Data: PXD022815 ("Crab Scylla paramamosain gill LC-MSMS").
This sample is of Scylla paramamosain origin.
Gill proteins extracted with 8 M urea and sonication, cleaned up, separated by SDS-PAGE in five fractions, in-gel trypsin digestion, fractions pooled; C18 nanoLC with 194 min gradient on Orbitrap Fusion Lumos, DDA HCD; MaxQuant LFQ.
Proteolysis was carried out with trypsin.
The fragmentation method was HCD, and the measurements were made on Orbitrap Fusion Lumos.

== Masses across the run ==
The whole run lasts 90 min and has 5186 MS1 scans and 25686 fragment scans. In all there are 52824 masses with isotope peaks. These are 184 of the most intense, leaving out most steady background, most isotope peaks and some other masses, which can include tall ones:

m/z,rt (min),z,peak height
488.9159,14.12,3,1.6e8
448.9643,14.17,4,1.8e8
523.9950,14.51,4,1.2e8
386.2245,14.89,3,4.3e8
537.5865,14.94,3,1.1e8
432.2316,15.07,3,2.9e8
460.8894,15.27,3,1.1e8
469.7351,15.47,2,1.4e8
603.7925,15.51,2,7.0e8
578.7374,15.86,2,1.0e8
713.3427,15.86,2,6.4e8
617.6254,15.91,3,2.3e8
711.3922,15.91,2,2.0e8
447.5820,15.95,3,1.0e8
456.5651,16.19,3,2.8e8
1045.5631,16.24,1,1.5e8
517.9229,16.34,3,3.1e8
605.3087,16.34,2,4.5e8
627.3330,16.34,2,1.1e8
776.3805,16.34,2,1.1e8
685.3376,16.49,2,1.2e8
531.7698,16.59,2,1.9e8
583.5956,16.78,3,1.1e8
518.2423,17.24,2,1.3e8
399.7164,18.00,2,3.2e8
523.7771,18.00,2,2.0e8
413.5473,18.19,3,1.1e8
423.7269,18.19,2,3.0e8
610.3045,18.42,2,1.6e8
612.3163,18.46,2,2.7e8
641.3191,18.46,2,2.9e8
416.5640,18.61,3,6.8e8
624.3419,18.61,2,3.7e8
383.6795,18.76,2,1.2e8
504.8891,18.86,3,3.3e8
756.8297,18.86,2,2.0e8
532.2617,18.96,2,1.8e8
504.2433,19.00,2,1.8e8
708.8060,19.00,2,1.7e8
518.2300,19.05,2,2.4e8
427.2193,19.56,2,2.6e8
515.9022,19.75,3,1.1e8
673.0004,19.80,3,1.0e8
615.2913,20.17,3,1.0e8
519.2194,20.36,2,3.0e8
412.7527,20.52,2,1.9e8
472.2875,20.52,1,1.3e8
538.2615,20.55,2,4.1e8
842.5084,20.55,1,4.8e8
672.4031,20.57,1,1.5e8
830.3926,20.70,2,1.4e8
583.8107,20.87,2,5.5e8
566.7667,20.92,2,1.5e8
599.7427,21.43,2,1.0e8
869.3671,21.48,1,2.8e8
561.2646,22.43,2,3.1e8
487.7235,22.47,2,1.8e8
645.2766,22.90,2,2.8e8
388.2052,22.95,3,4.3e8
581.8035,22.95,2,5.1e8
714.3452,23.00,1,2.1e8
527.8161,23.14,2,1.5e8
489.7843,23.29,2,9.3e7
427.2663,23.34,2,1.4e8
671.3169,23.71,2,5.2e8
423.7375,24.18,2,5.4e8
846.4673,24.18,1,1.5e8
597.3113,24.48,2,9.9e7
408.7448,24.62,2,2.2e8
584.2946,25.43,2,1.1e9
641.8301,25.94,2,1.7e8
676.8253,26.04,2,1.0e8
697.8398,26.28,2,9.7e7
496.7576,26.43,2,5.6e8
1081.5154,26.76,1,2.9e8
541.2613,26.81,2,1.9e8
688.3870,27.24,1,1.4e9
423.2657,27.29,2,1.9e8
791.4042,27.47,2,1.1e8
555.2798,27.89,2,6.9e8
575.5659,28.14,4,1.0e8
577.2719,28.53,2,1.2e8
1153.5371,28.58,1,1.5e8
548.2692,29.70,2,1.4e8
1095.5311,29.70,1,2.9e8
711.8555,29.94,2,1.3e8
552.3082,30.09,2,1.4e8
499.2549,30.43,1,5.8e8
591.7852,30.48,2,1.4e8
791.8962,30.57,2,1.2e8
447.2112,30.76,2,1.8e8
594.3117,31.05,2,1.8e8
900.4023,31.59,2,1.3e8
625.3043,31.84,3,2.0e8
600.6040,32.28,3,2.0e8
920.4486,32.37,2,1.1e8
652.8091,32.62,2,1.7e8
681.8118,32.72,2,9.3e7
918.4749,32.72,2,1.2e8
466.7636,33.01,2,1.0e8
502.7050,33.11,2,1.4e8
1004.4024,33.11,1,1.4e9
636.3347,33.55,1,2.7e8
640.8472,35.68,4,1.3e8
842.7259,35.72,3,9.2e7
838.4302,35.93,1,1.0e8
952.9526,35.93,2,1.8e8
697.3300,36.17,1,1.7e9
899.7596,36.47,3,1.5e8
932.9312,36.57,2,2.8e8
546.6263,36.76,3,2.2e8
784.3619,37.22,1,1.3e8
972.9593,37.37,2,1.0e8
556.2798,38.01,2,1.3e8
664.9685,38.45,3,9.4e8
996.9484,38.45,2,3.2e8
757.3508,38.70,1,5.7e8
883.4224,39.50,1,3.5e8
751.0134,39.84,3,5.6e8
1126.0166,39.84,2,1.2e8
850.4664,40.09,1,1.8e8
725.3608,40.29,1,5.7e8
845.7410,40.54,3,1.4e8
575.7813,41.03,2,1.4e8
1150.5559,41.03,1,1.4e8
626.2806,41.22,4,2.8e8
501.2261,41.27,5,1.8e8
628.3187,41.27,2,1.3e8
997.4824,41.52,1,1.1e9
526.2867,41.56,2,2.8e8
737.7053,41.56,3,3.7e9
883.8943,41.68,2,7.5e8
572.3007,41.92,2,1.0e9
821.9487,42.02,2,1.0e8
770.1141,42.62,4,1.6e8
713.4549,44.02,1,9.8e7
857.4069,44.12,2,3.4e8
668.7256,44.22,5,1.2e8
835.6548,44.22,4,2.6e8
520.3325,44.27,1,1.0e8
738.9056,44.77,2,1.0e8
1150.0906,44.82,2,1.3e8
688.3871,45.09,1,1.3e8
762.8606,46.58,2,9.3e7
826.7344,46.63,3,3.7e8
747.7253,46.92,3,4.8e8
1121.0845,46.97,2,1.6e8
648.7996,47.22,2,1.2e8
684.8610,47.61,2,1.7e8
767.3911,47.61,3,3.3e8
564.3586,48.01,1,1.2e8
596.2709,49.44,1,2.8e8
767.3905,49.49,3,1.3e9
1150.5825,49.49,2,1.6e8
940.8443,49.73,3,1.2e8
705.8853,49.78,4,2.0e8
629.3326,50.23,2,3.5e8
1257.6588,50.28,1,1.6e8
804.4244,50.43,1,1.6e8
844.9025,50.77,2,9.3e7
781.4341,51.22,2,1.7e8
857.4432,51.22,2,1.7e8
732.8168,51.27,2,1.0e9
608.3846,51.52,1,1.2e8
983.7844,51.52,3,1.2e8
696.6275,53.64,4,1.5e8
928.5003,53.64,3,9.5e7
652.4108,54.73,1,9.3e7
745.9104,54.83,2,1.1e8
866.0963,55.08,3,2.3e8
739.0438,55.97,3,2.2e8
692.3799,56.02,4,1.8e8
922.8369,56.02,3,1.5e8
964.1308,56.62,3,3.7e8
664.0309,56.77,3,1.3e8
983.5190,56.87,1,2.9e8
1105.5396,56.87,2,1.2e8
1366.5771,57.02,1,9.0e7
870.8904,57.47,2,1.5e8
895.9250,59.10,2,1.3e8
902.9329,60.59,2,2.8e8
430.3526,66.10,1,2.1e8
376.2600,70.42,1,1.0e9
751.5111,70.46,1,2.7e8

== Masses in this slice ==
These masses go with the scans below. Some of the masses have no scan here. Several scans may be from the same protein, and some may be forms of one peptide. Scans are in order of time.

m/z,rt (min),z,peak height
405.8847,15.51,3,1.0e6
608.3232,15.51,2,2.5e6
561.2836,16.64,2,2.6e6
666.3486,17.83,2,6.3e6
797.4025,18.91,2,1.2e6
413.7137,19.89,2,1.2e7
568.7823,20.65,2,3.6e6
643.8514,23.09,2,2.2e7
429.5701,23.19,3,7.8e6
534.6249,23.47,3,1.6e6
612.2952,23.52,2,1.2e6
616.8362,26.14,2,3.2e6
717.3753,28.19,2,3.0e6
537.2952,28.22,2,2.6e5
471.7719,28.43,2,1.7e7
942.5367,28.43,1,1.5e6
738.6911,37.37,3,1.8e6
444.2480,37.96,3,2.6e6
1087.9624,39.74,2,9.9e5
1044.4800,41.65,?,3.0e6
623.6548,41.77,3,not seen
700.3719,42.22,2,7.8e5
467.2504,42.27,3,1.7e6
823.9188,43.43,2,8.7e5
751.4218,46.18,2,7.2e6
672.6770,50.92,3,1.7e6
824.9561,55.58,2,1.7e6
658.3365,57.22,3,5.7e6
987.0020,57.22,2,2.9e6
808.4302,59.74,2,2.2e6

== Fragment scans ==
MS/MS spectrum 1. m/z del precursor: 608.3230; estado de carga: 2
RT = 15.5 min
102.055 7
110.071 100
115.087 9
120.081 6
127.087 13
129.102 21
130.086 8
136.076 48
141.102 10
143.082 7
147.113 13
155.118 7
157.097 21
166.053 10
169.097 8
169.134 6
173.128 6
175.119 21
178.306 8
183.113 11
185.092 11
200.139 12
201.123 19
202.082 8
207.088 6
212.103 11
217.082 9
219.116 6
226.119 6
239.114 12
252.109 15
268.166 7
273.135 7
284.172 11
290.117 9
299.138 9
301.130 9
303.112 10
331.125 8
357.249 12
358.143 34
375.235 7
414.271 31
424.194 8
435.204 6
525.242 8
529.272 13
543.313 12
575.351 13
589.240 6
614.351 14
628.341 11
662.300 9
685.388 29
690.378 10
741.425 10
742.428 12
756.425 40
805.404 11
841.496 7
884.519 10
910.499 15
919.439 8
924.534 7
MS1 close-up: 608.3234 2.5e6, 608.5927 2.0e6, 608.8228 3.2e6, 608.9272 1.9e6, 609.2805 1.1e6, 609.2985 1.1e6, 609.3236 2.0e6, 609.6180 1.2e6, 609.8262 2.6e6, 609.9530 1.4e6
Fragment annotation: 147.113 y1 +K, 284.172 y2 +H, 529.272 y5 +TGS, 628.341 y6 +V, 741.425 y7 +L, 129.102 y1-H2O, 130.086 y1-NH3, 358.143 b3-H2O, 102.055 a1, 201.123 a2, 110.071 imm(H)
Likeliest peptide: EVM(+15.99)VLVTGSHK
Probability: 99%

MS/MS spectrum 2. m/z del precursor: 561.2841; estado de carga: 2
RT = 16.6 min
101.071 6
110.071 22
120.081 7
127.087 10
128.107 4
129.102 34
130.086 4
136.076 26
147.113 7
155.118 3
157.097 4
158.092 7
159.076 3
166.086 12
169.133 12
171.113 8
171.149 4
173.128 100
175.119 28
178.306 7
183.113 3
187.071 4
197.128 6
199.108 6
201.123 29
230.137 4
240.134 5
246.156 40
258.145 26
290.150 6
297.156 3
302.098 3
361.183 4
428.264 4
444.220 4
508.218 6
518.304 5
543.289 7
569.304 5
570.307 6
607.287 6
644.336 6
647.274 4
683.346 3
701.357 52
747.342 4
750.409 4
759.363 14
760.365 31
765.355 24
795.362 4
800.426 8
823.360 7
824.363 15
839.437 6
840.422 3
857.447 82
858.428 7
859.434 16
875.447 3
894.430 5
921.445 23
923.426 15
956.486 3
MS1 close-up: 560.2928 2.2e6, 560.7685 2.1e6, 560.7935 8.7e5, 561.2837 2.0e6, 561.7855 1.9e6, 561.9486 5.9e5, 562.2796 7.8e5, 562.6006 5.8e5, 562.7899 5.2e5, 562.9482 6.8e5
Fragment annotation: 175.119 y1 +R, 246.156 y2 +A, 361.183 y3 +D, 508.218 y4 +M(+15.99), 607.287 y5 +V, 765.355 y7 +GT, 921.445 y9 +GV, 201.123 b2 +TV, 258.145 b3 +G, 158.092 y1-NH3, 444.220 y4-CH4SO, 543.289 y5-CH4SO, 644.336 y6-CH4SO, 701.357 y7-CH4SO, 747.342 y7-H2O, 800.426 y8-CH4SO, 857.447 y9-CH4SO, 183.113 b2-H2O, 240.134 b3-H2O, 173.128 a2
Likeliest peptide: TVGVGTVM(+15.99)DAR
Probability: 99%

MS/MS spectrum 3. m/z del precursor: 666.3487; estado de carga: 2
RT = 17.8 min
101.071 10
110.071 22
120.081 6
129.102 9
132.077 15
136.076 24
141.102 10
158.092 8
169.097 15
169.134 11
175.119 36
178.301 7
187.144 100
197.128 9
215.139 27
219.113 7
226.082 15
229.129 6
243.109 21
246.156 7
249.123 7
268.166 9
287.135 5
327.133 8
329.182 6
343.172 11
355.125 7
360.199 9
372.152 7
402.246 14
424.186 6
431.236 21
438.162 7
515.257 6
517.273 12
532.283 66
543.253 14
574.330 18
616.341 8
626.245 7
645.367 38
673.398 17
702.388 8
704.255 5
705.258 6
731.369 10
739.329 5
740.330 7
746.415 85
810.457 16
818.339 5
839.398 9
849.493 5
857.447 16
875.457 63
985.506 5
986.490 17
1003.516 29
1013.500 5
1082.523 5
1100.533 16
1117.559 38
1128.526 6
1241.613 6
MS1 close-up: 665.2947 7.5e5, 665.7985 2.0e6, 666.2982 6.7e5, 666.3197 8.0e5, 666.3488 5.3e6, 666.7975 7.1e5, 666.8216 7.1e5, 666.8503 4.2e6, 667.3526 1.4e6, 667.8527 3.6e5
Fragment annotation: 175.119 y1 +R, 246.156 y2 +A, 360.199 y3 +N, 431.236 y4 +A, 532.283 y5 +T, 645.367 y6 +I, 746.415 y7 +T, 875.457 y8 +E, 1003.516 y9 +Q, 1117.559 y10 +N, 215.139 b2 +TL, 329.182 b3 +N, 158.092 y1-NH3, 229.129 y2-NH3, 343.172 y3-NH3, 515.257 y5-NH3, 857.447 y8-H2O, 985.506 y9-H2O, 986.490 y9-NH3, 1100.533 y10-NH3, 197.128 b2-H2O, 187.144 a2, 243.109 internal-NQ, 287.135 internal-TAN, 372.152 internal-NQE, 101.071 imm(Q)
Likeliest peptide: TLNQETITANAR
Probability: 99%

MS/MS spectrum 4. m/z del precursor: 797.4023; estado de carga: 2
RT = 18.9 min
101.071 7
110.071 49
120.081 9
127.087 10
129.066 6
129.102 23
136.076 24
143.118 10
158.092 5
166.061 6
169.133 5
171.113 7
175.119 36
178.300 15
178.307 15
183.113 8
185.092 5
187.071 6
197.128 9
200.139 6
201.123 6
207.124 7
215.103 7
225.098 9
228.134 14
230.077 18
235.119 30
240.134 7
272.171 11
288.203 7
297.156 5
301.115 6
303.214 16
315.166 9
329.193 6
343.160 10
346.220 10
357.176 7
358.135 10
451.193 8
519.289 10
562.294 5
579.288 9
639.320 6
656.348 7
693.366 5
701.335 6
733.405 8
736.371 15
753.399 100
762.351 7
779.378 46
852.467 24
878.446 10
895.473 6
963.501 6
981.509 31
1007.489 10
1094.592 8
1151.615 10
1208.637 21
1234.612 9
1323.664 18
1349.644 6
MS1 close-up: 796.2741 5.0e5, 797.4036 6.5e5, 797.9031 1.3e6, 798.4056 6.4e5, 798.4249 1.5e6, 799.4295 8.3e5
Fragment annotation: none
Likeliest peptide: no reliable match

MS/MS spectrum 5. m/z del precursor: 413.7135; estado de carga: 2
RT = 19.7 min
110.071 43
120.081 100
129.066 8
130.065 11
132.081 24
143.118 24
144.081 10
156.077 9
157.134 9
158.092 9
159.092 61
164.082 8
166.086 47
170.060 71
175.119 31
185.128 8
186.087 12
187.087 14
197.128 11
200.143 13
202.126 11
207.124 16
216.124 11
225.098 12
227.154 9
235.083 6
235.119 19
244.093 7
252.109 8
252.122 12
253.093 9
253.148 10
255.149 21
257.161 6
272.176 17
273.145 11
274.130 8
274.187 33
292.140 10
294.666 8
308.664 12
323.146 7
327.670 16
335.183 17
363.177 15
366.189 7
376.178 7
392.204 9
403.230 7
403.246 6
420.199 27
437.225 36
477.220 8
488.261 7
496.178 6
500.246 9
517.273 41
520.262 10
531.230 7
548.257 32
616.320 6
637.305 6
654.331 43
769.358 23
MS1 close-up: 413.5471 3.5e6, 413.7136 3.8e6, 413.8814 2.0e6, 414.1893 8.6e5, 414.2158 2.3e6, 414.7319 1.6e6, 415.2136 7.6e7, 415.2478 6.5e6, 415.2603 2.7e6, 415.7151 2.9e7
Fragment annotation: 166.086 y1 +F, 129.066 b2 +AG, 363.177 b4 +PH, 420.199 b5 +G, 548.257 b6 +Q, 531.230 b6-NH3, 335.183 a4, 392.204 a5, 520.262 a6, 292.140 internal-GPH, 323.146 internal-HGQ, 110.071 imm(H), 120.081 imm(F)
Likeliest peptide: AGPHGQLF
Probability: 70%

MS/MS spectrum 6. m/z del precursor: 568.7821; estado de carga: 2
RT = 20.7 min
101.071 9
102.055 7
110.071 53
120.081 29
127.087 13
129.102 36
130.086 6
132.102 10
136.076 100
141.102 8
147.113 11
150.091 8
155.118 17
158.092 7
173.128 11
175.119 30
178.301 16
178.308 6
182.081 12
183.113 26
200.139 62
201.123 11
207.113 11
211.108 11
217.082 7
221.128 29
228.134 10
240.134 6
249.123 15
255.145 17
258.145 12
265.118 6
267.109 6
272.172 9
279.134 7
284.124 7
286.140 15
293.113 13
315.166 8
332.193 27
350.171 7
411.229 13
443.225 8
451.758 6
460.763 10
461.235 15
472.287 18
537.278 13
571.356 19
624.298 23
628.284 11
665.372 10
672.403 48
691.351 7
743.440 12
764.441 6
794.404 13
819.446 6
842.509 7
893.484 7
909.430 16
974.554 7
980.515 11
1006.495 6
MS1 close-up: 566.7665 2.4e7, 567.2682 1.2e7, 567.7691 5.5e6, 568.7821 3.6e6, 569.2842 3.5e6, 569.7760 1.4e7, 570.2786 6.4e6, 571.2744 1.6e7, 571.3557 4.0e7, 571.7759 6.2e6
Fragment annotation: 147.113 y1 +K, 332.193 y3 +GQ, 461.235 y4 +E, 624.298 y5 +Y, 794.404 y7 +GI, 909.430 y8 +D, 228.134 b2 +NL, 129.102 y1-H2O, 130.086 y1-NH3, 258.145 y2-NH3, 443.225 y4-H2O, 211.108 b2-NH3, 200.139 a2, 315.166 a3, 286.140 internal-LDG, 101.071 imm(Q), 102.055 imm(E), 136.076 imm(Y)
Likeliest peptide: NLDGIYEGQK
Probability: 99%

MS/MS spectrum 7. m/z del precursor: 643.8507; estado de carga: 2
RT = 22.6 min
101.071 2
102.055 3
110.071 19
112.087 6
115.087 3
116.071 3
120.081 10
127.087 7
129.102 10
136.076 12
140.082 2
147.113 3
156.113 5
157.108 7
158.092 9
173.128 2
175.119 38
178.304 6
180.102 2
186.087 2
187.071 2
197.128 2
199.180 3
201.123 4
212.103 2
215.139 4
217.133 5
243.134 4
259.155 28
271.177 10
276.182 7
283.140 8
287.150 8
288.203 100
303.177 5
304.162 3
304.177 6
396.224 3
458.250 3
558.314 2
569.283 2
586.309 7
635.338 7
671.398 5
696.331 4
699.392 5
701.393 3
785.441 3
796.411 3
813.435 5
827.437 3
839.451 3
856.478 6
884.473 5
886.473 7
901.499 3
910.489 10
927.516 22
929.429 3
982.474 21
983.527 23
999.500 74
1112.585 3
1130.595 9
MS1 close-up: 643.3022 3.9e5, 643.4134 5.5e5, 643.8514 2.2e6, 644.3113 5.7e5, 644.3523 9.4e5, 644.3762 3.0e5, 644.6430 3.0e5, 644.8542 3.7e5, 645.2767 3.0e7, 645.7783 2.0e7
Fragment annotation: 175.119 y1 +R, 288.203 y2 +L, 701.393 y6, 886.473 y8 +GQ, 983.527 y9 +P, 1130.595 y10 +F, 304.177 b2 +RF, 458.250 b4 +PG, 586.309 b5 +Q, 699.392 b6 +L, 813.435 b7 +N, 884.473 b8 +A, 999.500 b9 +D, 1112.585 b10 +L, 157.108 y1-H2O, 158.092 y1-NH3, 271.177 y2-NH3, 287.150 b2-NH3, 569.283 b5-NH3, 796.411 b7-NH3, 982.474 b9-NH3, 276.182 a2, 558.314 a5, 671.398 a6, 785.441 a7, 856.478 a8, 635.338 parent-NH3(2+), 186.087 internal-GQ, 187.071 internal-AD, 283.140 internal-PGQ, 396.224 internal-PGQL, 101.071 imm(Q), 112.087 imm(R-NH3), 120.081 imm(F)
Likeliest peptide: RFPGQLNADLR
Probability: 99%

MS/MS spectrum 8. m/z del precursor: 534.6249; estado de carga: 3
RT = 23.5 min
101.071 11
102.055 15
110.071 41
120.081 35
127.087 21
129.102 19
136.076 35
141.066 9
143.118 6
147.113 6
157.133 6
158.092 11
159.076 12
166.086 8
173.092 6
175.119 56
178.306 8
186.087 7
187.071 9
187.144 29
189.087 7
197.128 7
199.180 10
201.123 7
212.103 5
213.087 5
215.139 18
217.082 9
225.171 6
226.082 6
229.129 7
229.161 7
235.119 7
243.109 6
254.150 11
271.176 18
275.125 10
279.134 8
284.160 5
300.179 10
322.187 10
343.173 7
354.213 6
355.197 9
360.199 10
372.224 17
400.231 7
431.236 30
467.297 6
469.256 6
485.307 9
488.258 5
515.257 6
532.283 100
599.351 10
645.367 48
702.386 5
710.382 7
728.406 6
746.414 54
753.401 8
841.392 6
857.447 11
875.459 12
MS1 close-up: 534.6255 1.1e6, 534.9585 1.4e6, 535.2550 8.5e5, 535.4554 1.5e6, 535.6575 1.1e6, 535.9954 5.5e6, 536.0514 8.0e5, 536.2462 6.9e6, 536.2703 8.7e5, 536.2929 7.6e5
Compared with scan 3, the neutral mass is about 270.17 Da heavier. The peaks in common include that scan's y1, y3, y4, y5, y6, y7 and y8. Shifted by that mass: that scan's b2 to 485.307 (b4 here), b3 to 599.351 (b5 here).
Fragment annotation: 175.119 y1 +R, 360.199 y3 +NA, 431.236 y4 +A, 532.283 y5 +T, 645.367 y6 +I, 746.414 y7 +T, 875.459 y8 +E, 271.176 b2 +VK(+43.01), 372.224 b3 +T, 485.307 b4 +L, 599.351 b5 +N, 300.179 b5(2+), 158.092 y1-NH3, 229.129 y2-NH3, 343.173 y3-NH3, 515.257 y5-NH3, 728.406 y7-H2O, 857.447 y8-H2O, 254.150 b2-NH3, 127.087 b2-H2O(2+), 354.213 b3-H2O, 355.197 b3-NH3, 467.297 b4-H2O, 710.382 b6-NH3, 173.092 internal-TA, 186.087 internal-AN, 187.144 internal-TL-CO, 197.128 internal-TL-H2O, 215.139 internal-TL, 243.109 internal-NQ, 101.071 imm(Q), 102.055 imm(E)
Likeliest peptide: VK(+43.01)TLNQETITANAR
Probability: 55%
Next best: (+43.01)-VKTLNQETITANAR (35%)
Same sequence; the site is what is uncertain.

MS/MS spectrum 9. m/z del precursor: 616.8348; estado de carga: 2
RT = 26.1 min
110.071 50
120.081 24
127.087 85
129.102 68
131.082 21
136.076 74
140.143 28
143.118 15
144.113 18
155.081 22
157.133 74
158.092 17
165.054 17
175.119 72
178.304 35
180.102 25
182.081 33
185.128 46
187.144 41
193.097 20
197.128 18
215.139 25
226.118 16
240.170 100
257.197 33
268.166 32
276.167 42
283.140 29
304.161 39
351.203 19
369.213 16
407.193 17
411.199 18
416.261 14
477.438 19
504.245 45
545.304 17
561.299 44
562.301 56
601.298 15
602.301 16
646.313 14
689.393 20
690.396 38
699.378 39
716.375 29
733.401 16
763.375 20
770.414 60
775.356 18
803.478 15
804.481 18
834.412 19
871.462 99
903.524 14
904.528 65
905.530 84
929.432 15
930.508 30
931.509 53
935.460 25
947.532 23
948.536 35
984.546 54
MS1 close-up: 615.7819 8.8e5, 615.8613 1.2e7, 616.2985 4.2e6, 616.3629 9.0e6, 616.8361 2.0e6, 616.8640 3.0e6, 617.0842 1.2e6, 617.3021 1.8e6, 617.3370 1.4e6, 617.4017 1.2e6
Fragment annotation: 175.119 y1 +R, 416.261 y3 +QL, 545.304 y4 +E, 763.375 y6 +M(+15.99)A, 834.412 y7 +A, 935.460 y8 +T, 185.128 b2 +AI, 158.092 y1-NH3, 699.378 y6-CH4SO, 770.414 y7-CH4SO, 871.462 y8-CH4SO, 984.546 y9-CH4SO, 157.133 a2
Likeliest peptide: AILTAM(+15.99)AEQLR
Probability: 90%

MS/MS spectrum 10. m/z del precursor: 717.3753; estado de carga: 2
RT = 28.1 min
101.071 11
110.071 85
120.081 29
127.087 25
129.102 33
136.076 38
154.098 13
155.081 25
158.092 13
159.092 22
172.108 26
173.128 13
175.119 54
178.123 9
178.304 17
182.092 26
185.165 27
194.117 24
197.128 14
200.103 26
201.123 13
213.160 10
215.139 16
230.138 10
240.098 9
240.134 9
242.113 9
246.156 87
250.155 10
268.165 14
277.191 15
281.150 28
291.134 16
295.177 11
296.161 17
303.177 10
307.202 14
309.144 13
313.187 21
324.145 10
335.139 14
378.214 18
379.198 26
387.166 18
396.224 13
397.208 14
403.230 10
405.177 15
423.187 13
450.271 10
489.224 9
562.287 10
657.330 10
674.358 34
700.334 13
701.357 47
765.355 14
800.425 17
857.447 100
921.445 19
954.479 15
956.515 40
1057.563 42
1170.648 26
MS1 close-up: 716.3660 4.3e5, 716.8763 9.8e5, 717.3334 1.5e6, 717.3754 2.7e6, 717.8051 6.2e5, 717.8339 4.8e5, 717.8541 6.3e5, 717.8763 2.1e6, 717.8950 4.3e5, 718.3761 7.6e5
Compared with scan 2, the neutral mass is about 312.18 Da heavier. Shared peaks include scan 2's y1, y2, y7 and y9.
Fragment annotation: 175.119 y1 +R, 246.156 y2 +A, 765.355 y7, 921.445 y9 +GV, 200.103 b2 +QA, 313.187 b3 +L, 158.092 y1-NH3, 701.357 y7-CH4SO, 800.425 y8-CH4SO, 857.447 y9-CH4SO, 956.515 y10-CH4SO, 1057.563 y11-CH4SO, 1170.648 y12-CH4SO, 182.092 b2-H2O, 295.177 b3-H2O, 296.161 b3-NH3, 396.224 b4-H2O, 397.208 b4-NH3, 101.071 a1, 172.108 a2, 405.177 internal-GTVM(+15.99)
Likeliest peptide: QALTVGVGTVM(+15.99)DAR
Probability: 90%

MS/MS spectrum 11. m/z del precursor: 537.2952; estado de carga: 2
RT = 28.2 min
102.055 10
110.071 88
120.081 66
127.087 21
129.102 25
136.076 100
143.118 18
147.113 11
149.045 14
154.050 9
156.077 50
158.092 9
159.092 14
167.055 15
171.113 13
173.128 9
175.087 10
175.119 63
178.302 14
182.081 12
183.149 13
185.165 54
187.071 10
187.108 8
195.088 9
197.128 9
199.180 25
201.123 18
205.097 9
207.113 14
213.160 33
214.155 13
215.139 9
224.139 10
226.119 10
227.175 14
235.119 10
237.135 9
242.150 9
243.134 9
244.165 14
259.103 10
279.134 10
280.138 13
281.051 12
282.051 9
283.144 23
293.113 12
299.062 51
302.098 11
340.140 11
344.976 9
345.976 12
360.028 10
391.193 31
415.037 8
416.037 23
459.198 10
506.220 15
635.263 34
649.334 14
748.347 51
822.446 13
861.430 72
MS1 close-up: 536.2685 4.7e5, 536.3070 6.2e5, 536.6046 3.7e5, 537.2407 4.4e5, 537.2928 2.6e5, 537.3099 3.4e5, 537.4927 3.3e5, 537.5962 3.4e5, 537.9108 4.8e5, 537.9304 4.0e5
Fragment annotation: 175.119 y1 +R, 391.193 y3 +SE, 506.220 y4 +D, 635.263 y5 +E, 748.347 y6 +L, 861.430 y7 +I, 213.160 b2 +LV, 158.092 y1-NH3, 185.165 a2, 102.055 imm(E)
Likeliest peptide: LVILEDSER
Probability: 99%

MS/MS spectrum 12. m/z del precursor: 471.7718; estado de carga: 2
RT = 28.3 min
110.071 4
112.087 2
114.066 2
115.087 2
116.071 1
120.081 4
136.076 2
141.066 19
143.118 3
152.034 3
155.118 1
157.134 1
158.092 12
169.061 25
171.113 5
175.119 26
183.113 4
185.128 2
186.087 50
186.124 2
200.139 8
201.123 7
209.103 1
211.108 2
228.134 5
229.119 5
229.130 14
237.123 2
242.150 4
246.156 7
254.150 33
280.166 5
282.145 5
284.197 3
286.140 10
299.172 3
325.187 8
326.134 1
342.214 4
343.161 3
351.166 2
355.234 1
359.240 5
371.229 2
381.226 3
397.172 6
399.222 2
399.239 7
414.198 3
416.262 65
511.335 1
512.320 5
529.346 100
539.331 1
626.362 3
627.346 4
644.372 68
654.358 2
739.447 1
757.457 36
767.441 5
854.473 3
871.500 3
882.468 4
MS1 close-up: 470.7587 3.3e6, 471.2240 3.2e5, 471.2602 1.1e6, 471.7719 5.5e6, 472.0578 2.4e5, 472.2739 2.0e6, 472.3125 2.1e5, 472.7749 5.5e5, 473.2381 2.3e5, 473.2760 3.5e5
Fragment annotation: 175.119 y1 +R, 246.156 y2 +A, 359.240 y3 +L, 416.262 y4 +G, 529.346 y5 +I, 644.372 y6 +D, 757.457 y7 +L, 871.500 y8 +N, 186.087 b2 +AN, 299.172 b3 +L, 414.198 b4 +D, 229.130 y2-NH3, 342.214 y3-NH3, 399.239 y4-NH3, 512.320 y5-NH3, 626.362 y6-H2O, 627.346 y6-NH3, 739.447 y7-H2O, 854.473 y8-NH3, 169.061 b2-NH3, 282.145 b3-NH3, 397.172 b4-NH3, 158.092 a2, 143.118 internal-IG-CO, 157.134 internal-LA-CO, 171.113 internal-IG, 185.128 internal-LA, 200.139 internal-NL-CO, 201.123 internal-LD-CO, 228.134 internal-NL, 229.119 internal-LD, 242.150 internal-GLA, 284.197 internal-IGL, 286.140 internal-DIG, 343.161 internal-NLD, 355.234 internal-IGLA, 399.222 internal-LDIG, 112.087 imm(R-NH3)
Likeliest peptide: ANLDIGLAR
Probability: 99%

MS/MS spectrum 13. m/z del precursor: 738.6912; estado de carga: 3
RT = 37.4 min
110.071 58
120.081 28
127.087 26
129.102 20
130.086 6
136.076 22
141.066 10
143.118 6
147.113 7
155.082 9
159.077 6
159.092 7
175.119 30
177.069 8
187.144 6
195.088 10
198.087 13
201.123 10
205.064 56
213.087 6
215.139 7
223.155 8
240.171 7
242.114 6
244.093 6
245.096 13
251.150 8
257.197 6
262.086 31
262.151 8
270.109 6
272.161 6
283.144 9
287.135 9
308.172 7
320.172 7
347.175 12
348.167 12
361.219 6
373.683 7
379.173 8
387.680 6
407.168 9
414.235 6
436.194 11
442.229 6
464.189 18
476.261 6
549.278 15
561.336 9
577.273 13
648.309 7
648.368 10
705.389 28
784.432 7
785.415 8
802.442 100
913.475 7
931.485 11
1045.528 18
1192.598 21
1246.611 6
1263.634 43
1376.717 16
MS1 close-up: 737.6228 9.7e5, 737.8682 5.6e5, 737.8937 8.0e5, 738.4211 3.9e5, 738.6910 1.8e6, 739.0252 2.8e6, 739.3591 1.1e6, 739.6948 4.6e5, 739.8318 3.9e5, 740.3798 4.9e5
Fragment annotation: 175.119 y1 +R, 262.151 y2 +S, 361.219 y3 +V, 561.336 y5 +SL, 648.368 y6 +S, 705.389 y7 +G, 802.442 y8 +P, 931.485 y9 +E, 1045.528 y10 +N, 1192.598 y11 +F, 1263.634 y12 +A, 1376.717 y13 +I, 205.064 b2 +M(+15.99)G, 262.086 b3 +G, 784.432 y8-H2O, 785.415 y8-NH3, 913.475 y9-H2O, 1246.611 y12-NH3, 141.066 b2-CH4SO, 198.087 b3-CH4SO, 177.069 a2, 127.087 internal-GP-CO, 155.082 internal-GP, 195.088 internal-GH, 201.123 internal-SL, 213.087 internal-PD, 223.155 internal-HI-CO, 242.114 internal-PGS, 244.093 internal-NE, 251.150 internal-HI, 270.109 internal-GPD, 308.172 internal-GHI, 407.168 internal-PDGH, 442.229 internal-PGSSL, 110.071 imm(H), 120.081 imm(F)
Likeliest peptide: M(+15.99)GGIGPDGHIAFNEPGSSLVSR
Probability: 99%

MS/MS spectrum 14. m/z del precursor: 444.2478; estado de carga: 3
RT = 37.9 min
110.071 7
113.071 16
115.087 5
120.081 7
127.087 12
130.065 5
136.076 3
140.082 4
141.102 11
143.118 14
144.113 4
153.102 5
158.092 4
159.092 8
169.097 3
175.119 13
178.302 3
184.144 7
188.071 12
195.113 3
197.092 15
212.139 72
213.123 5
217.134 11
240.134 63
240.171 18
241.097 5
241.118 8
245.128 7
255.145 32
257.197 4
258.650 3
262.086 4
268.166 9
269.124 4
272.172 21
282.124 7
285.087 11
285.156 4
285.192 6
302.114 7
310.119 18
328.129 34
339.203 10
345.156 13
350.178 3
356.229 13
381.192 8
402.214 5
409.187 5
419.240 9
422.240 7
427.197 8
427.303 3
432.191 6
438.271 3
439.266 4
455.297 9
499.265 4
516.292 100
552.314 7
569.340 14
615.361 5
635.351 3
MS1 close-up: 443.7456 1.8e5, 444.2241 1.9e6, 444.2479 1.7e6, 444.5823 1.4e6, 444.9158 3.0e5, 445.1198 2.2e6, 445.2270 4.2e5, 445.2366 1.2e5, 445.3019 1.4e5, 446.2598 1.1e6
Fragment annotation: 175.119 y1 +R, 272.172 y2 +P, 419.240 y3 +F, 516.292 y4 +P, 258.650 y4(2+), 615.361 y5 +V, 285.192 b2 +(+43.01)-KL, 356.229 b3 +A, 455.297 b4 +V, 569.340 b5 +N, 158.092 y1-NH3, 255.145 y2-NH3, 402.214 y3-NH3, 499.265 y4-NH3, 268.166 b2-NH3, 339.203 b3-NH3, 438.271 b4-NH3, 552.314 b5-NH3, 350.178 b6-NH3(2+), 144.113 a1, 257.197 a2, 427.303 a4, 285.156 internal-AVN, 432.191 internal-AVNM(+15.99), 120.081 imm(F)
Likeliest peptide: (+43.01)-KLAVNM(+15.99)VPFPR
Probability: 70%
Next best: K(+43.01)LAVNM(+15.99)VPFPR (15%)
Same sequence; the site is what is uncertain.

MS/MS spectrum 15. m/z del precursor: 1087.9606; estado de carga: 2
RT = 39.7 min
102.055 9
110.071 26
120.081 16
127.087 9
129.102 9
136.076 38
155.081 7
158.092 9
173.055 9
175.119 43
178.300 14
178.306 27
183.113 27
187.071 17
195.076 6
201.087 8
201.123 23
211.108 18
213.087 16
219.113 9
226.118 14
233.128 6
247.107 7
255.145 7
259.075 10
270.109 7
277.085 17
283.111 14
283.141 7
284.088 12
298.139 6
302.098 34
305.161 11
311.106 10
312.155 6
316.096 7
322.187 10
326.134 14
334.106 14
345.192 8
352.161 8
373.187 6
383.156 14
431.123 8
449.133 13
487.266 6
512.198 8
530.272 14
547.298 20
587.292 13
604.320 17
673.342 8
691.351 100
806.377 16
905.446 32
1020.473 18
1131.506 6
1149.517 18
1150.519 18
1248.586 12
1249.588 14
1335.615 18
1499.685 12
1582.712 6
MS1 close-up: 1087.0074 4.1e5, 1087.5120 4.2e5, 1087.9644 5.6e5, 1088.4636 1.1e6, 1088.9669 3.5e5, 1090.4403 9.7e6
Fragment annotation: 175.119 y1 +R, 322.187 y2 +F, 547.298 y5 +PGA, 604.320 y6 +G, 691.351 y7 +S, 806.377 y8 +D, 905.446 y9 +V, 1020.473 y10 +D, 1149.517 y11 +E, 1248.586 y12 +V, 1335.615 y13 +S, 158.092 y1-NH3, 305.161 y2-NH3, 530.272 y5-NH3, 587.292 y6-NH3, 673.342 y7-H2O, 1131.506 y11-H2O, 211.108 b2-H2O, 326.134 b3-H2O, 383.156 b4-H2O, 512.198 b5-H2O, 102.055 a1, 201.123 a2, 127.087 internal-GP-CO, 155.081 internal-GP, 173.055 internal-DG, 187.071 internal-GE, 219.113 internal-AF, 226.118 internal-PGA, 259.075 internal-EM(+15.99)-H2O, 277.085 internal-EM(+15.99), 283.111 internal-M(+15.99)Y-CO, 283.141 internal-GPGA, 284.088 internal-DGE-H2O, 302.098 internal-DGE, 311.106 internal-M(+15.99)Y, 316.096 internal-GEM(+15.99)-H2O, 334.106 internal-GEM(+15.99), 373.187 internal-PGAF, 449.133 internal-DGEM(+15.99), 120.081 imm(F), 136.076 imm(Y), 1150.519 y11 iso1, 1249.588 y12 iso1
Likeliest peptide: EVDGEM(+15.99)YSVEDVDSGPGAFR
Probability: 99%

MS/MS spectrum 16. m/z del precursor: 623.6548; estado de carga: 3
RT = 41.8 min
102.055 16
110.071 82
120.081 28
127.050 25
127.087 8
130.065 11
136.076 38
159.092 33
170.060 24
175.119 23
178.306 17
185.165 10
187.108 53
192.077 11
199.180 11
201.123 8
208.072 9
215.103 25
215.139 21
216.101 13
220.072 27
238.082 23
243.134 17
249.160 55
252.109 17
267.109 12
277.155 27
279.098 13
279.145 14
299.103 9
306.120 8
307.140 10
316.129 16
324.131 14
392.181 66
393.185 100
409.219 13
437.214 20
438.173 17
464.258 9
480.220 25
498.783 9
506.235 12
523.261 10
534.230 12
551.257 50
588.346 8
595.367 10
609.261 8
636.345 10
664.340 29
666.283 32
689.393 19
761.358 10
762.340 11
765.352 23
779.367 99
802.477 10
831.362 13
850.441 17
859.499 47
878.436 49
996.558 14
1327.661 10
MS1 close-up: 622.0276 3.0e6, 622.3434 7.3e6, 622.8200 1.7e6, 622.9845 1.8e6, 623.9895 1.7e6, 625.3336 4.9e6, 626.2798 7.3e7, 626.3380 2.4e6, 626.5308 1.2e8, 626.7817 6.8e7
Fragment annotation: 175.119 y1 +R, 588.346 y6, 689.393 y7 +T, 802.477 y8 +L, 859.499 y9 +G, 996.558 y10 +H, 498.783 y10(2+), 1327.661 y13 +SDE, 664.340 y13(2+), 316.129 b2 +WE, 306.120 internal-EHG-H2O, 324.131 internal-EHG, 409.219 internal-HGLT, 437.214 internal-EHGL, 102.055 imm(E), 110.071 imm(H), 159.092 imm(W)
Likeliest peptide: WEIISDEHGLTAAGTLR
Probability: 99%

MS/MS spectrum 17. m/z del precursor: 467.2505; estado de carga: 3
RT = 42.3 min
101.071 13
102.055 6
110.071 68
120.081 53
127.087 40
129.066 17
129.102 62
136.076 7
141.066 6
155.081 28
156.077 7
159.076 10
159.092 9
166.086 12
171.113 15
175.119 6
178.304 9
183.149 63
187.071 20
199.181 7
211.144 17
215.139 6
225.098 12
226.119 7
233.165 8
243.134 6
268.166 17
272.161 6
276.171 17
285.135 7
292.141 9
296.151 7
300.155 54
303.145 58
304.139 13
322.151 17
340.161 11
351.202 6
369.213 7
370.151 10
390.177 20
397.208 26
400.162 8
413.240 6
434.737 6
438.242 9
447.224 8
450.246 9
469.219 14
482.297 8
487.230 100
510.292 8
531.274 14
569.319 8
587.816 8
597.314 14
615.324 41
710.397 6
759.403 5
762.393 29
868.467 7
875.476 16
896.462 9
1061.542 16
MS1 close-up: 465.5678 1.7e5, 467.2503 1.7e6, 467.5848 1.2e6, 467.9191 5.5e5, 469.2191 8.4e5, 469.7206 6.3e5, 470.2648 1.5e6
Fragment annotation: 166.086 y1 +F, 303.145 y2 +H, 390.177 y3 +S, 487.230 y4 +P, 615.324 y5 +K, 762.393 y6 +F, 875.476 y7 +L, 438.242 y7(2+), 1061.542 y9 +GE, 531.274 y9(2+), 587.816 y10(2+) +L, 129.066 b2 +AG, 226.119 b3 +P, 285.135 y2-H2O, 469.219 y4-H2O, 597.314 y5-H2O, 101.071 a2, 127.087 internal-GP-CO, 155.081 internal-GP, 159.076 internal-GE-CO, 171.113 internal-LG, 183.149 internal-PL-CO, 187.071 internal-GE, 211.144 internal-PL, 215.139 internal-EL-CO, 225.098 internal-SH, 243.134 internal-EL, 268.166 internal-GPL, 276.171 internal-FK, 300.155 internal-LGE, 304.139 internal-PSH-H2O, 322.151 internal-PSH, 397.208 internal-PLGE, 413.240 internal-LGEL, 447.224 internal-GELF, 450.246 internal-KPSH, 510.292 internal-PLGEL, 102.055 imm(E), 110.071 imm(H), 120.081 imm(F)
Likeliest peptide: AGPLGELFKPSHF
Probability: 99%

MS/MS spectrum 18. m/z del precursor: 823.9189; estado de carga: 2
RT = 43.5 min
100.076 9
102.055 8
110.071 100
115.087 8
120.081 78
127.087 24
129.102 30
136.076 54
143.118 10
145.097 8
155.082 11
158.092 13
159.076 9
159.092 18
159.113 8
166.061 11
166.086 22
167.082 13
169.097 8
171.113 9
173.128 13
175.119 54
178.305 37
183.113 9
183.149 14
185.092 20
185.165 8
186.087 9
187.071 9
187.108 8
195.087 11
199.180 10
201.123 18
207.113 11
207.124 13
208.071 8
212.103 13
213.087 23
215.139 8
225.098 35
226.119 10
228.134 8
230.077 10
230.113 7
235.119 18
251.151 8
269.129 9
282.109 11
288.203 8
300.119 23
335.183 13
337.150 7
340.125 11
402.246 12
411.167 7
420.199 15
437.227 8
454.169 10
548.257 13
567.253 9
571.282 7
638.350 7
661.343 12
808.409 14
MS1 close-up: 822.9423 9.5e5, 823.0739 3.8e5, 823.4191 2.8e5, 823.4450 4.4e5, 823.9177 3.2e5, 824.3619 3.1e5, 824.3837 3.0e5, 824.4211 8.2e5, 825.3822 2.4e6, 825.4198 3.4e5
Fragment annotation: 166.086 y1 +F, 226.119 b3 +AGP, 420.199 b5 +HG, 548.257 b6 +Q, 661.343 b7 +L, 808.409 b8 +F, 282.109 internal-PDS-H2O, 300.119 internal-PDS, 110.071 imm(H), 120.081 imm(F)
Likeliest peptide: AGPHGQLFKPDSFVF
Probability: 65%

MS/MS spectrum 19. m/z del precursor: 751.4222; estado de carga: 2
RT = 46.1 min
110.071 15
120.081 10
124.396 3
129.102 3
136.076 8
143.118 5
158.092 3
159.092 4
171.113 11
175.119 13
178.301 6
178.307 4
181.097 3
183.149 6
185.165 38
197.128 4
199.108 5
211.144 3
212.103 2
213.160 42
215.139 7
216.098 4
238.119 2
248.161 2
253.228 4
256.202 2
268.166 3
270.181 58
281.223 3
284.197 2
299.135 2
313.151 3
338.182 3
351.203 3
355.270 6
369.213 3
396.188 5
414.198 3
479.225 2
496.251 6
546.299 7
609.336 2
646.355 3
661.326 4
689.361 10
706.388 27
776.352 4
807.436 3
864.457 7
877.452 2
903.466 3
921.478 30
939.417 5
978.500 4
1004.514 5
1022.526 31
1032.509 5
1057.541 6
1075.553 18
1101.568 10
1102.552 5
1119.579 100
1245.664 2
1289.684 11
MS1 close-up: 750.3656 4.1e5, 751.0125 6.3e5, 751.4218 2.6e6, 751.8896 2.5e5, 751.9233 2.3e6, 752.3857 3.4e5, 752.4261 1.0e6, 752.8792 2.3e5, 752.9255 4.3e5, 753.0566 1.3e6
Fragment annotation: 175.119 y1 +R, 338.182 y2 +Y, 496.251 y4 +GT, 609.336 y5 +L, 706.388 y6 +P, 807.436 y7 +T, 864.457 y8 +G, 921.478 y9 +G, 1022.526 y10 +T, 1119.579 y11 +P, 1289.684 y13 +GL, 213.160 b2 +VL, 270.181 b3 +G, 158.092 y1-NH3, 479.225 y4-NH3, 689.361 y6-NH3, 903.466 y9-H2O, 1004.514 y10-H2O, 1101.568 y11-H2O, 1102.552 y11-NH3, 185.165 a2, 143.118 internal-LG-CO, 171.113 internal-LG, 181.097 internal-PT-H2O, 183.149 internal-LP-CO, 199.108 internal-PT, 211.144 internal-LP, 216.098 internal-TGG, 268.166 internal-GLP, 284.197 internal-LGL, 313.151 internal-PTGG, 369.213 internal-GLPT, 414.198 internal-PTGGT, 136.076 imm(Y)
Likeliest peptide: VLGLPTGGTPLGTYR
Probability: 99%

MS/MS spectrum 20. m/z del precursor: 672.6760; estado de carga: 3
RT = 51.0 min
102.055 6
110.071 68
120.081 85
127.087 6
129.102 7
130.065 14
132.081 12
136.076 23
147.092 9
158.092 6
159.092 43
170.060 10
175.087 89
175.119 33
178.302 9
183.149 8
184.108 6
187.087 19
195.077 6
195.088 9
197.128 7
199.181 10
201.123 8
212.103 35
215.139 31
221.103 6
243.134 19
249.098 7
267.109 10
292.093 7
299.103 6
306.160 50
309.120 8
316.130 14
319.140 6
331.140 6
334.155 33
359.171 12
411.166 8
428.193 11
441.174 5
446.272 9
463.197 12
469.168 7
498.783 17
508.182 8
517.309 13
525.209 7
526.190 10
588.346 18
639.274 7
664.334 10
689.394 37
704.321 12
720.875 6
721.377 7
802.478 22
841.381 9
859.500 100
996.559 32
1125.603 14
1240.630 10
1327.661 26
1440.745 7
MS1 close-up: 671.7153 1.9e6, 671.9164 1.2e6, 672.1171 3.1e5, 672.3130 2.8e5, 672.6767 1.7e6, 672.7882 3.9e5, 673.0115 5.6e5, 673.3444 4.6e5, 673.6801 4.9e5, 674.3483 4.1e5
Compared with scan 16, the neutral mass is about 147.06 Da heavier. Shared peaks include that scan's y6, y7, y8, y9, y10, y10(2+), y13 and y13(2+). Moved by the same mass: scan 16's b2 to 463.197 (b3 here).
Fragment annotation: 175.119 y1 +R, 446.272 y4 +GTL, 517.309 y5 +A, 588.346 y6 +A, 689.394 y7 +T, 802.478 y8 +L, 859.500 y9 +G, 996.559 y10 +H, 498.783 y10(2+), 1125.603 y11 +E, 1240.630 y12 +D, 1327.661 y13 +S, 664.334 y13(2+), 1440.745 y14 +I, 720.875 y14(2+), 334.155 b2 +FW, 463.197 b3 +E, 158.092 y1-NH3, 306.160 a2, 195.088 internal-HG, 197.128 internal-LT-H2O, 201.123 internal-IS, 215.139 internal-LT, 243.134 internal-EI, 249.098 internal-EH-H2O, 267.109 internal-EH, 316.130 internal-WE, 469.168 internal-SDEH, 102.055 imm(E), 110.071 imm(H), 120.081 imm(F), 159.092 imm(W), 721.377 y14(2+) iso1
Likeliest peptide: FWEIISDEHGLTAAGTLR
Probability: 99%

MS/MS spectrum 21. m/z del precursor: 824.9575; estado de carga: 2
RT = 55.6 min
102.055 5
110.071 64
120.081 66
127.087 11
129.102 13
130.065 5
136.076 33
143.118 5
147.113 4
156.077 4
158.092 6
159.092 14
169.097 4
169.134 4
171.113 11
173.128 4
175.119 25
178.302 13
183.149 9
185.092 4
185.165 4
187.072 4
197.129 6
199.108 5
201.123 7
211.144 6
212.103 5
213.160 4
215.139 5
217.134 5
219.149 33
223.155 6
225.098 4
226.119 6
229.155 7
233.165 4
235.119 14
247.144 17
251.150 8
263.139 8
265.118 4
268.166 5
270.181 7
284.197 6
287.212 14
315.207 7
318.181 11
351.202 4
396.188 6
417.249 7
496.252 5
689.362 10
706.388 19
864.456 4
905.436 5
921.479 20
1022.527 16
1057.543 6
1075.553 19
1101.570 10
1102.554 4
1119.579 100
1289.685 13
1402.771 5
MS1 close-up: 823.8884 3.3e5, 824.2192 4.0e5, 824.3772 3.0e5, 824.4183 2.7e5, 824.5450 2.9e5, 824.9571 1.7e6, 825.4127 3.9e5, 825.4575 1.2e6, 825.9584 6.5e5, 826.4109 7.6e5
Compared with scan 19, this peptide measures about 147.07 Da heavier. Recurring here: scan 19's y1, y4, y6, y8, y9, y10, y11 and y13. Shifted by that mass: scan 19's b3 to 417.249 (b4 here).
Fragment annotation: 175.119 y1 +R, 496.252 y4 +GTY, 706.388 y6 +PL, 864.456 y8 +GT, 921.479 y9 +G, 1022.527 y10 +T, 1119.579 y11 +P, 1289.685 y13 +GL, 1402.771 y14 +L, 247.144 b2 +FV, 417.249 b4 +LG, 158.092 y1-NH3, 689.362 y6-NH3, 1101.570 y11-H2O, 1102.554 y11-NH3, 219.149 a2, 143.118 internal-LG-CO, 171.113 internal-LG, 183.149 internal-LP-CO, 185.165 internal-VL-CO, 199.108 internal-PT, 211.144 internal-LP, 213.160 internal-VL, 265.118 internal-TY, 268.166 internal-GLP, 270.181 internal-VLG, 284.197 internal-LGL, 120.081 imm(F), 136.076 imm(Y)
Likeliest peptide: FVLGLPTGGTPLGTYR
Probability: 99%

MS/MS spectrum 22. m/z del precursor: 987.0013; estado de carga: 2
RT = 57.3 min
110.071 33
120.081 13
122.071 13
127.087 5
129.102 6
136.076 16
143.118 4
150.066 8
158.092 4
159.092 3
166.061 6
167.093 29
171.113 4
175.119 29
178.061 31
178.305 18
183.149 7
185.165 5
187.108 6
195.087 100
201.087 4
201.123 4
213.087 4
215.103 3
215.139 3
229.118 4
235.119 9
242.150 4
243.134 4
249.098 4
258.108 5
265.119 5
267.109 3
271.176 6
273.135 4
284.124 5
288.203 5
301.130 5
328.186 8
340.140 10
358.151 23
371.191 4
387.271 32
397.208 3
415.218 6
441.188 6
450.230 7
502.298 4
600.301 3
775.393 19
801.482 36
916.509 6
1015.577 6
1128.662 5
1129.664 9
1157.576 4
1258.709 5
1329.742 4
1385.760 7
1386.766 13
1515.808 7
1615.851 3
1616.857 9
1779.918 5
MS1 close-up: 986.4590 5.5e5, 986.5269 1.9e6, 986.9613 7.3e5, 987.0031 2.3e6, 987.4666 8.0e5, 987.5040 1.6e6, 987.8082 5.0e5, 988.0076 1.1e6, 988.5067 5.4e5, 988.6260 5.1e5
Fragment annotation: 175.119 y1 +R, 288.203 y2 +I, 387.271 y3 +V, 502.298 y4 +D, 801.482 y7 +SVL, 916.509 y8 +D, 1015.577 y9 +V, 1128.662 y10 +L, 1385.760 y13 +GAE, 1615.851 y15 +TE, 195.087 b2 +GH, 358.151 b3 +Y, 158.092 y1-NH3, 271.176 y2-NH3, 340.140 b3-H2O, 441.188 b4-H2O, 167.093 a2, 187.108 internal-SV, 201.087 internal-AE, 201.123 internal-LD-CO, 215.103 internal-VD, 215.139 internal-EL-CO, 229.118 internal-LD, 243.134 internal-EL, 258.108 internal-EGA, 265.119 internal-YT, 273.135 internal-HY-CO, 301.130 internal-HY, 328.186 internal-LVD, 371.191 internal-GAEL, 415.218 internal-LVDS, 110.071 imm(H), 136.076 imm(Y)
Likeliest peptide: GHYTEGAELVDSVLDVIR
Probability: 99%

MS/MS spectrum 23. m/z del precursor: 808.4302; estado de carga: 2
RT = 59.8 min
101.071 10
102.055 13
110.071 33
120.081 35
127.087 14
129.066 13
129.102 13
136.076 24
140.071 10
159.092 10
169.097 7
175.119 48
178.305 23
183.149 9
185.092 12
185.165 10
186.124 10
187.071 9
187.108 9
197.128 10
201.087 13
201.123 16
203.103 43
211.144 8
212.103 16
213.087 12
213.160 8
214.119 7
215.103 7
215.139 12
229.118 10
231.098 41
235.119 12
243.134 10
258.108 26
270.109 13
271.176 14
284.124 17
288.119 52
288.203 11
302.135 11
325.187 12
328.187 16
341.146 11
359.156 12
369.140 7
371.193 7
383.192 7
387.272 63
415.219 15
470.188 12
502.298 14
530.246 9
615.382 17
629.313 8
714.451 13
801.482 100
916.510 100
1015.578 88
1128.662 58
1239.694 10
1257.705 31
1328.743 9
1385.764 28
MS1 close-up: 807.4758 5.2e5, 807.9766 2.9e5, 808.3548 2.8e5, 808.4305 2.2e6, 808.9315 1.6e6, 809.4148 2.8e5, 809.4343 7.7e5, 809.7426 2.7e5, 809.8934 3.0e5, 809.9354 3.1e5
Relative to scan 22, the neutral mass is about 357.14 Da lighter. Shared peaks include that scan's y2, y3, y4, y7, y8, y9, y10 and y13.
Fragment annotation: 175.119 y1 +R, 288.203 y2 +I, 387.272 y3 +V, 502.298 y4 +D, 615.382 y5 +L, 714.451 y6 +V, 801.482 y7 +S, 916.510 y8 +D, 1015.578 y9 +V, 1128.662 y10 +L, 1257.705 y11 +E, 1328.743 y12 +A, 1385.764 y13 +G, 231.098 b2 +TE, 288.119 b3 +G, 359.156 b4 +A, 271.176 y2-NH3, 1239.694 y11-H2O, 213.087 b2-H2O, 270.109 b3-H2O, 341.146 b4-H2O, 470.188 b5-H2O, 203.103 a2, 101.071 internal-GA-CO, 129.066 internal-GA, 169.097 internal-SV-H2O, 185.165 internal-LV-CO, 187.071 internal-EG, 187.108 internal-SV, 201.087 internal-AE, 201.123 internal-LD-CO, 213.160 internal-LV, 215.103 internal-VD, 215.139 internal-EL-CO, 229.118 internal-LD, 243.134 internal-EL, 258.108 internal-EGA, 284.124 internal-VDS-H2O, 302.135 internal-VDS, 328.187 internal-LVD, 371.193 internal-GAEL, 415.219 internal-LVDS, 102.055 imm(E)
Likeliest peptide: TEGAELVDSVLDVIR
Probability: 99%

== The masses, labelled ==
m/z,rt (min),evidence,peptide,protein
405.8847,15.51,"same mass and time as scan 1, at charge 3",EVM(+15.99)VLVTGSHK,Glucosamine-6-phosphate isomerase (A0AAW0TZY7)
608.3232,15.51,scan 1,EVM(+15.99)VLVTGSHK,Glucosamine-6-phosphate isomerase (A0AAW0TZY7)
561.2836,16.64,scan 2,TVGVGTVM(+15.99)DAR,Glucosamine-6-phosphate isomerase (A0AAW0TZY7)
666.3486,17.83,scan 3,TLNQETITANAR,Glucosamine-6-phosphate isomerase (A0AAW0TZY7)
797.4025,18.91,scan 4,unassigned,-
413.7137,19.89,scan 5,AGPHGQLF (uncertain),"Tubulin beta chain (A0AAW0V3A9), if the peptide is right"
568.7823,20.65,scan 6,NLDGIYEGQK,Large ribosomal subunit protein uL18 (A0AAW0UGN9)
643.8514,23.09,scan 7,RFPGQLNADLR,Tubulin beta chain (A0AAW0V3A9)
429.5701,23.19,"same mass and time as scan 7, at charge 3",RFPGQLNADLR,Tubulin beta chain (A0AAW0V3A9)
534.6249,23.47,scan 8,VK(+43.01)TLNQETITANAR (site uncertain),Glucosamine-6-phosphate isomerase (A0AAW0TZY7)
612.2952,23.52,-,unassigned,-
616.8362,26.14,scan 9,AILTAM(+15.99)AEQLR,Alcohol acetyltransferase (A0AAW0U1R3)
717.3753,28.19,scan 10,QALTVGVGTVM(+15.99)DAR,Glucosamine-6-phosphate isomerase (A0AAW0TZY7)
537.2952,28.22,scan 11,LVILEDSER,Glucosamine-6-phosphate isomerase (A0AAW0TZY7)
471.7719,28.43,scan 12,ANLDIGLAR,Large ribosomal subunit protein uL18 (A0AAW0UGN9)
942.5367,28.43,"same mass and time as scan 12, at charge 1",ANLDIGLAR,Large ribosomal subunit protein uL18 (A0AAW0UGN9)
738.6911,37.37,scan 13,M(+15.99)GGIGPDGHIAFNEPGSSLVSR,Glucosamine-6-phosphate isomerase (A0AAW0TZY7)
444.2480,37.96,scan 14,(+43.01)-KLAVNM(+15.99)VPFPR (site uncertain),Tubulin beta chain (A0AAW0V3A9)
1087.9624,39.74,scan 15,EVDGEM(+15.99)YSVEDVDSGPGAFR,Large ribosomal subunit protein uL18 (A0AAW0UGN9)
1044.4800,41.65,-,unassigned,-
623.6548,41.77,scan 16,WEIISDEHGLTAAGTLR,a variant or close relative of Tubulin beta chain (A0AAW0V3A9)
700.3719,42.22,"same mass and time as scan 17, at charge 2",AGPLGELFKPSHF,a variant or close relative of Tubulin beta chain (A0AAW0V3A9)
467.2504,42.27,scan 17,AGPLGELFKPSHF,a variant or close relative of Tubulin beta chain (A0AAW0V3A9)
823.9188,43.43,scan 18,AGPHGQLFKPDSFVF (uncertain),"Tubulin beta chain (A0AAW0V3A9), if the peptide is right"
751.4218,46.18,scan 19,VLGLPTGGTPLGTYR,Glucosamine-6-phosphate isomerase (A0AAW0TZY7)
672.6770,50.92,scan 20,FWEIISDEHGLTAAGTLR,a variant or close relative of Tubulin beta chain (A0AAW0V3A9)
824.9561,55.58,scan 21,FVLGLPTGGTPLGTYR,Glucosamine-6-phosphate isomerase (A0AAW0TZY7)
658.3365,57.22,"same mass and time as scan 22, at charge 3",GHYTEGAELVDSVLDVIR,Tubulin beta chain (A0AAW0V3A9)
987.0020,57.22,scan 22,GHYTEGAELVDSVLDVIR,Tubulin beta chain (A0AAW0V3A9)
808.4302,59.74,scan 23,TEGAELVDSVLDVIR,Tubulin beta chain (A0AAW0V3A9)

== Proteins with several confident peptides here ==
- Scans 1, 2, 3, 8, 10, 11, 13, 19 and 21: 9 peptides of Glucosamine-6-phosphate isomerase (O3P69_013389, A0AAW0TZY7). These scans cover residues 67-75, 99-114, 199-220, 223-236 and 248-272 of its 343 residues.
- Scans 6, 12 and 15: 3 peptides of Large ribosomal subunit protein uL18 (O3P69_003432, A0AAW0UGN9). These scans cover residues 114-152 of its 305 residues.
- Scans 7, 14, 16, 17, 20, 22 and 23: 7 peptides of Tubulin beta chain (O3P69_006980, A0AAW0V3A9) or of its close relatives. Scans 5 and 18 may belong here too.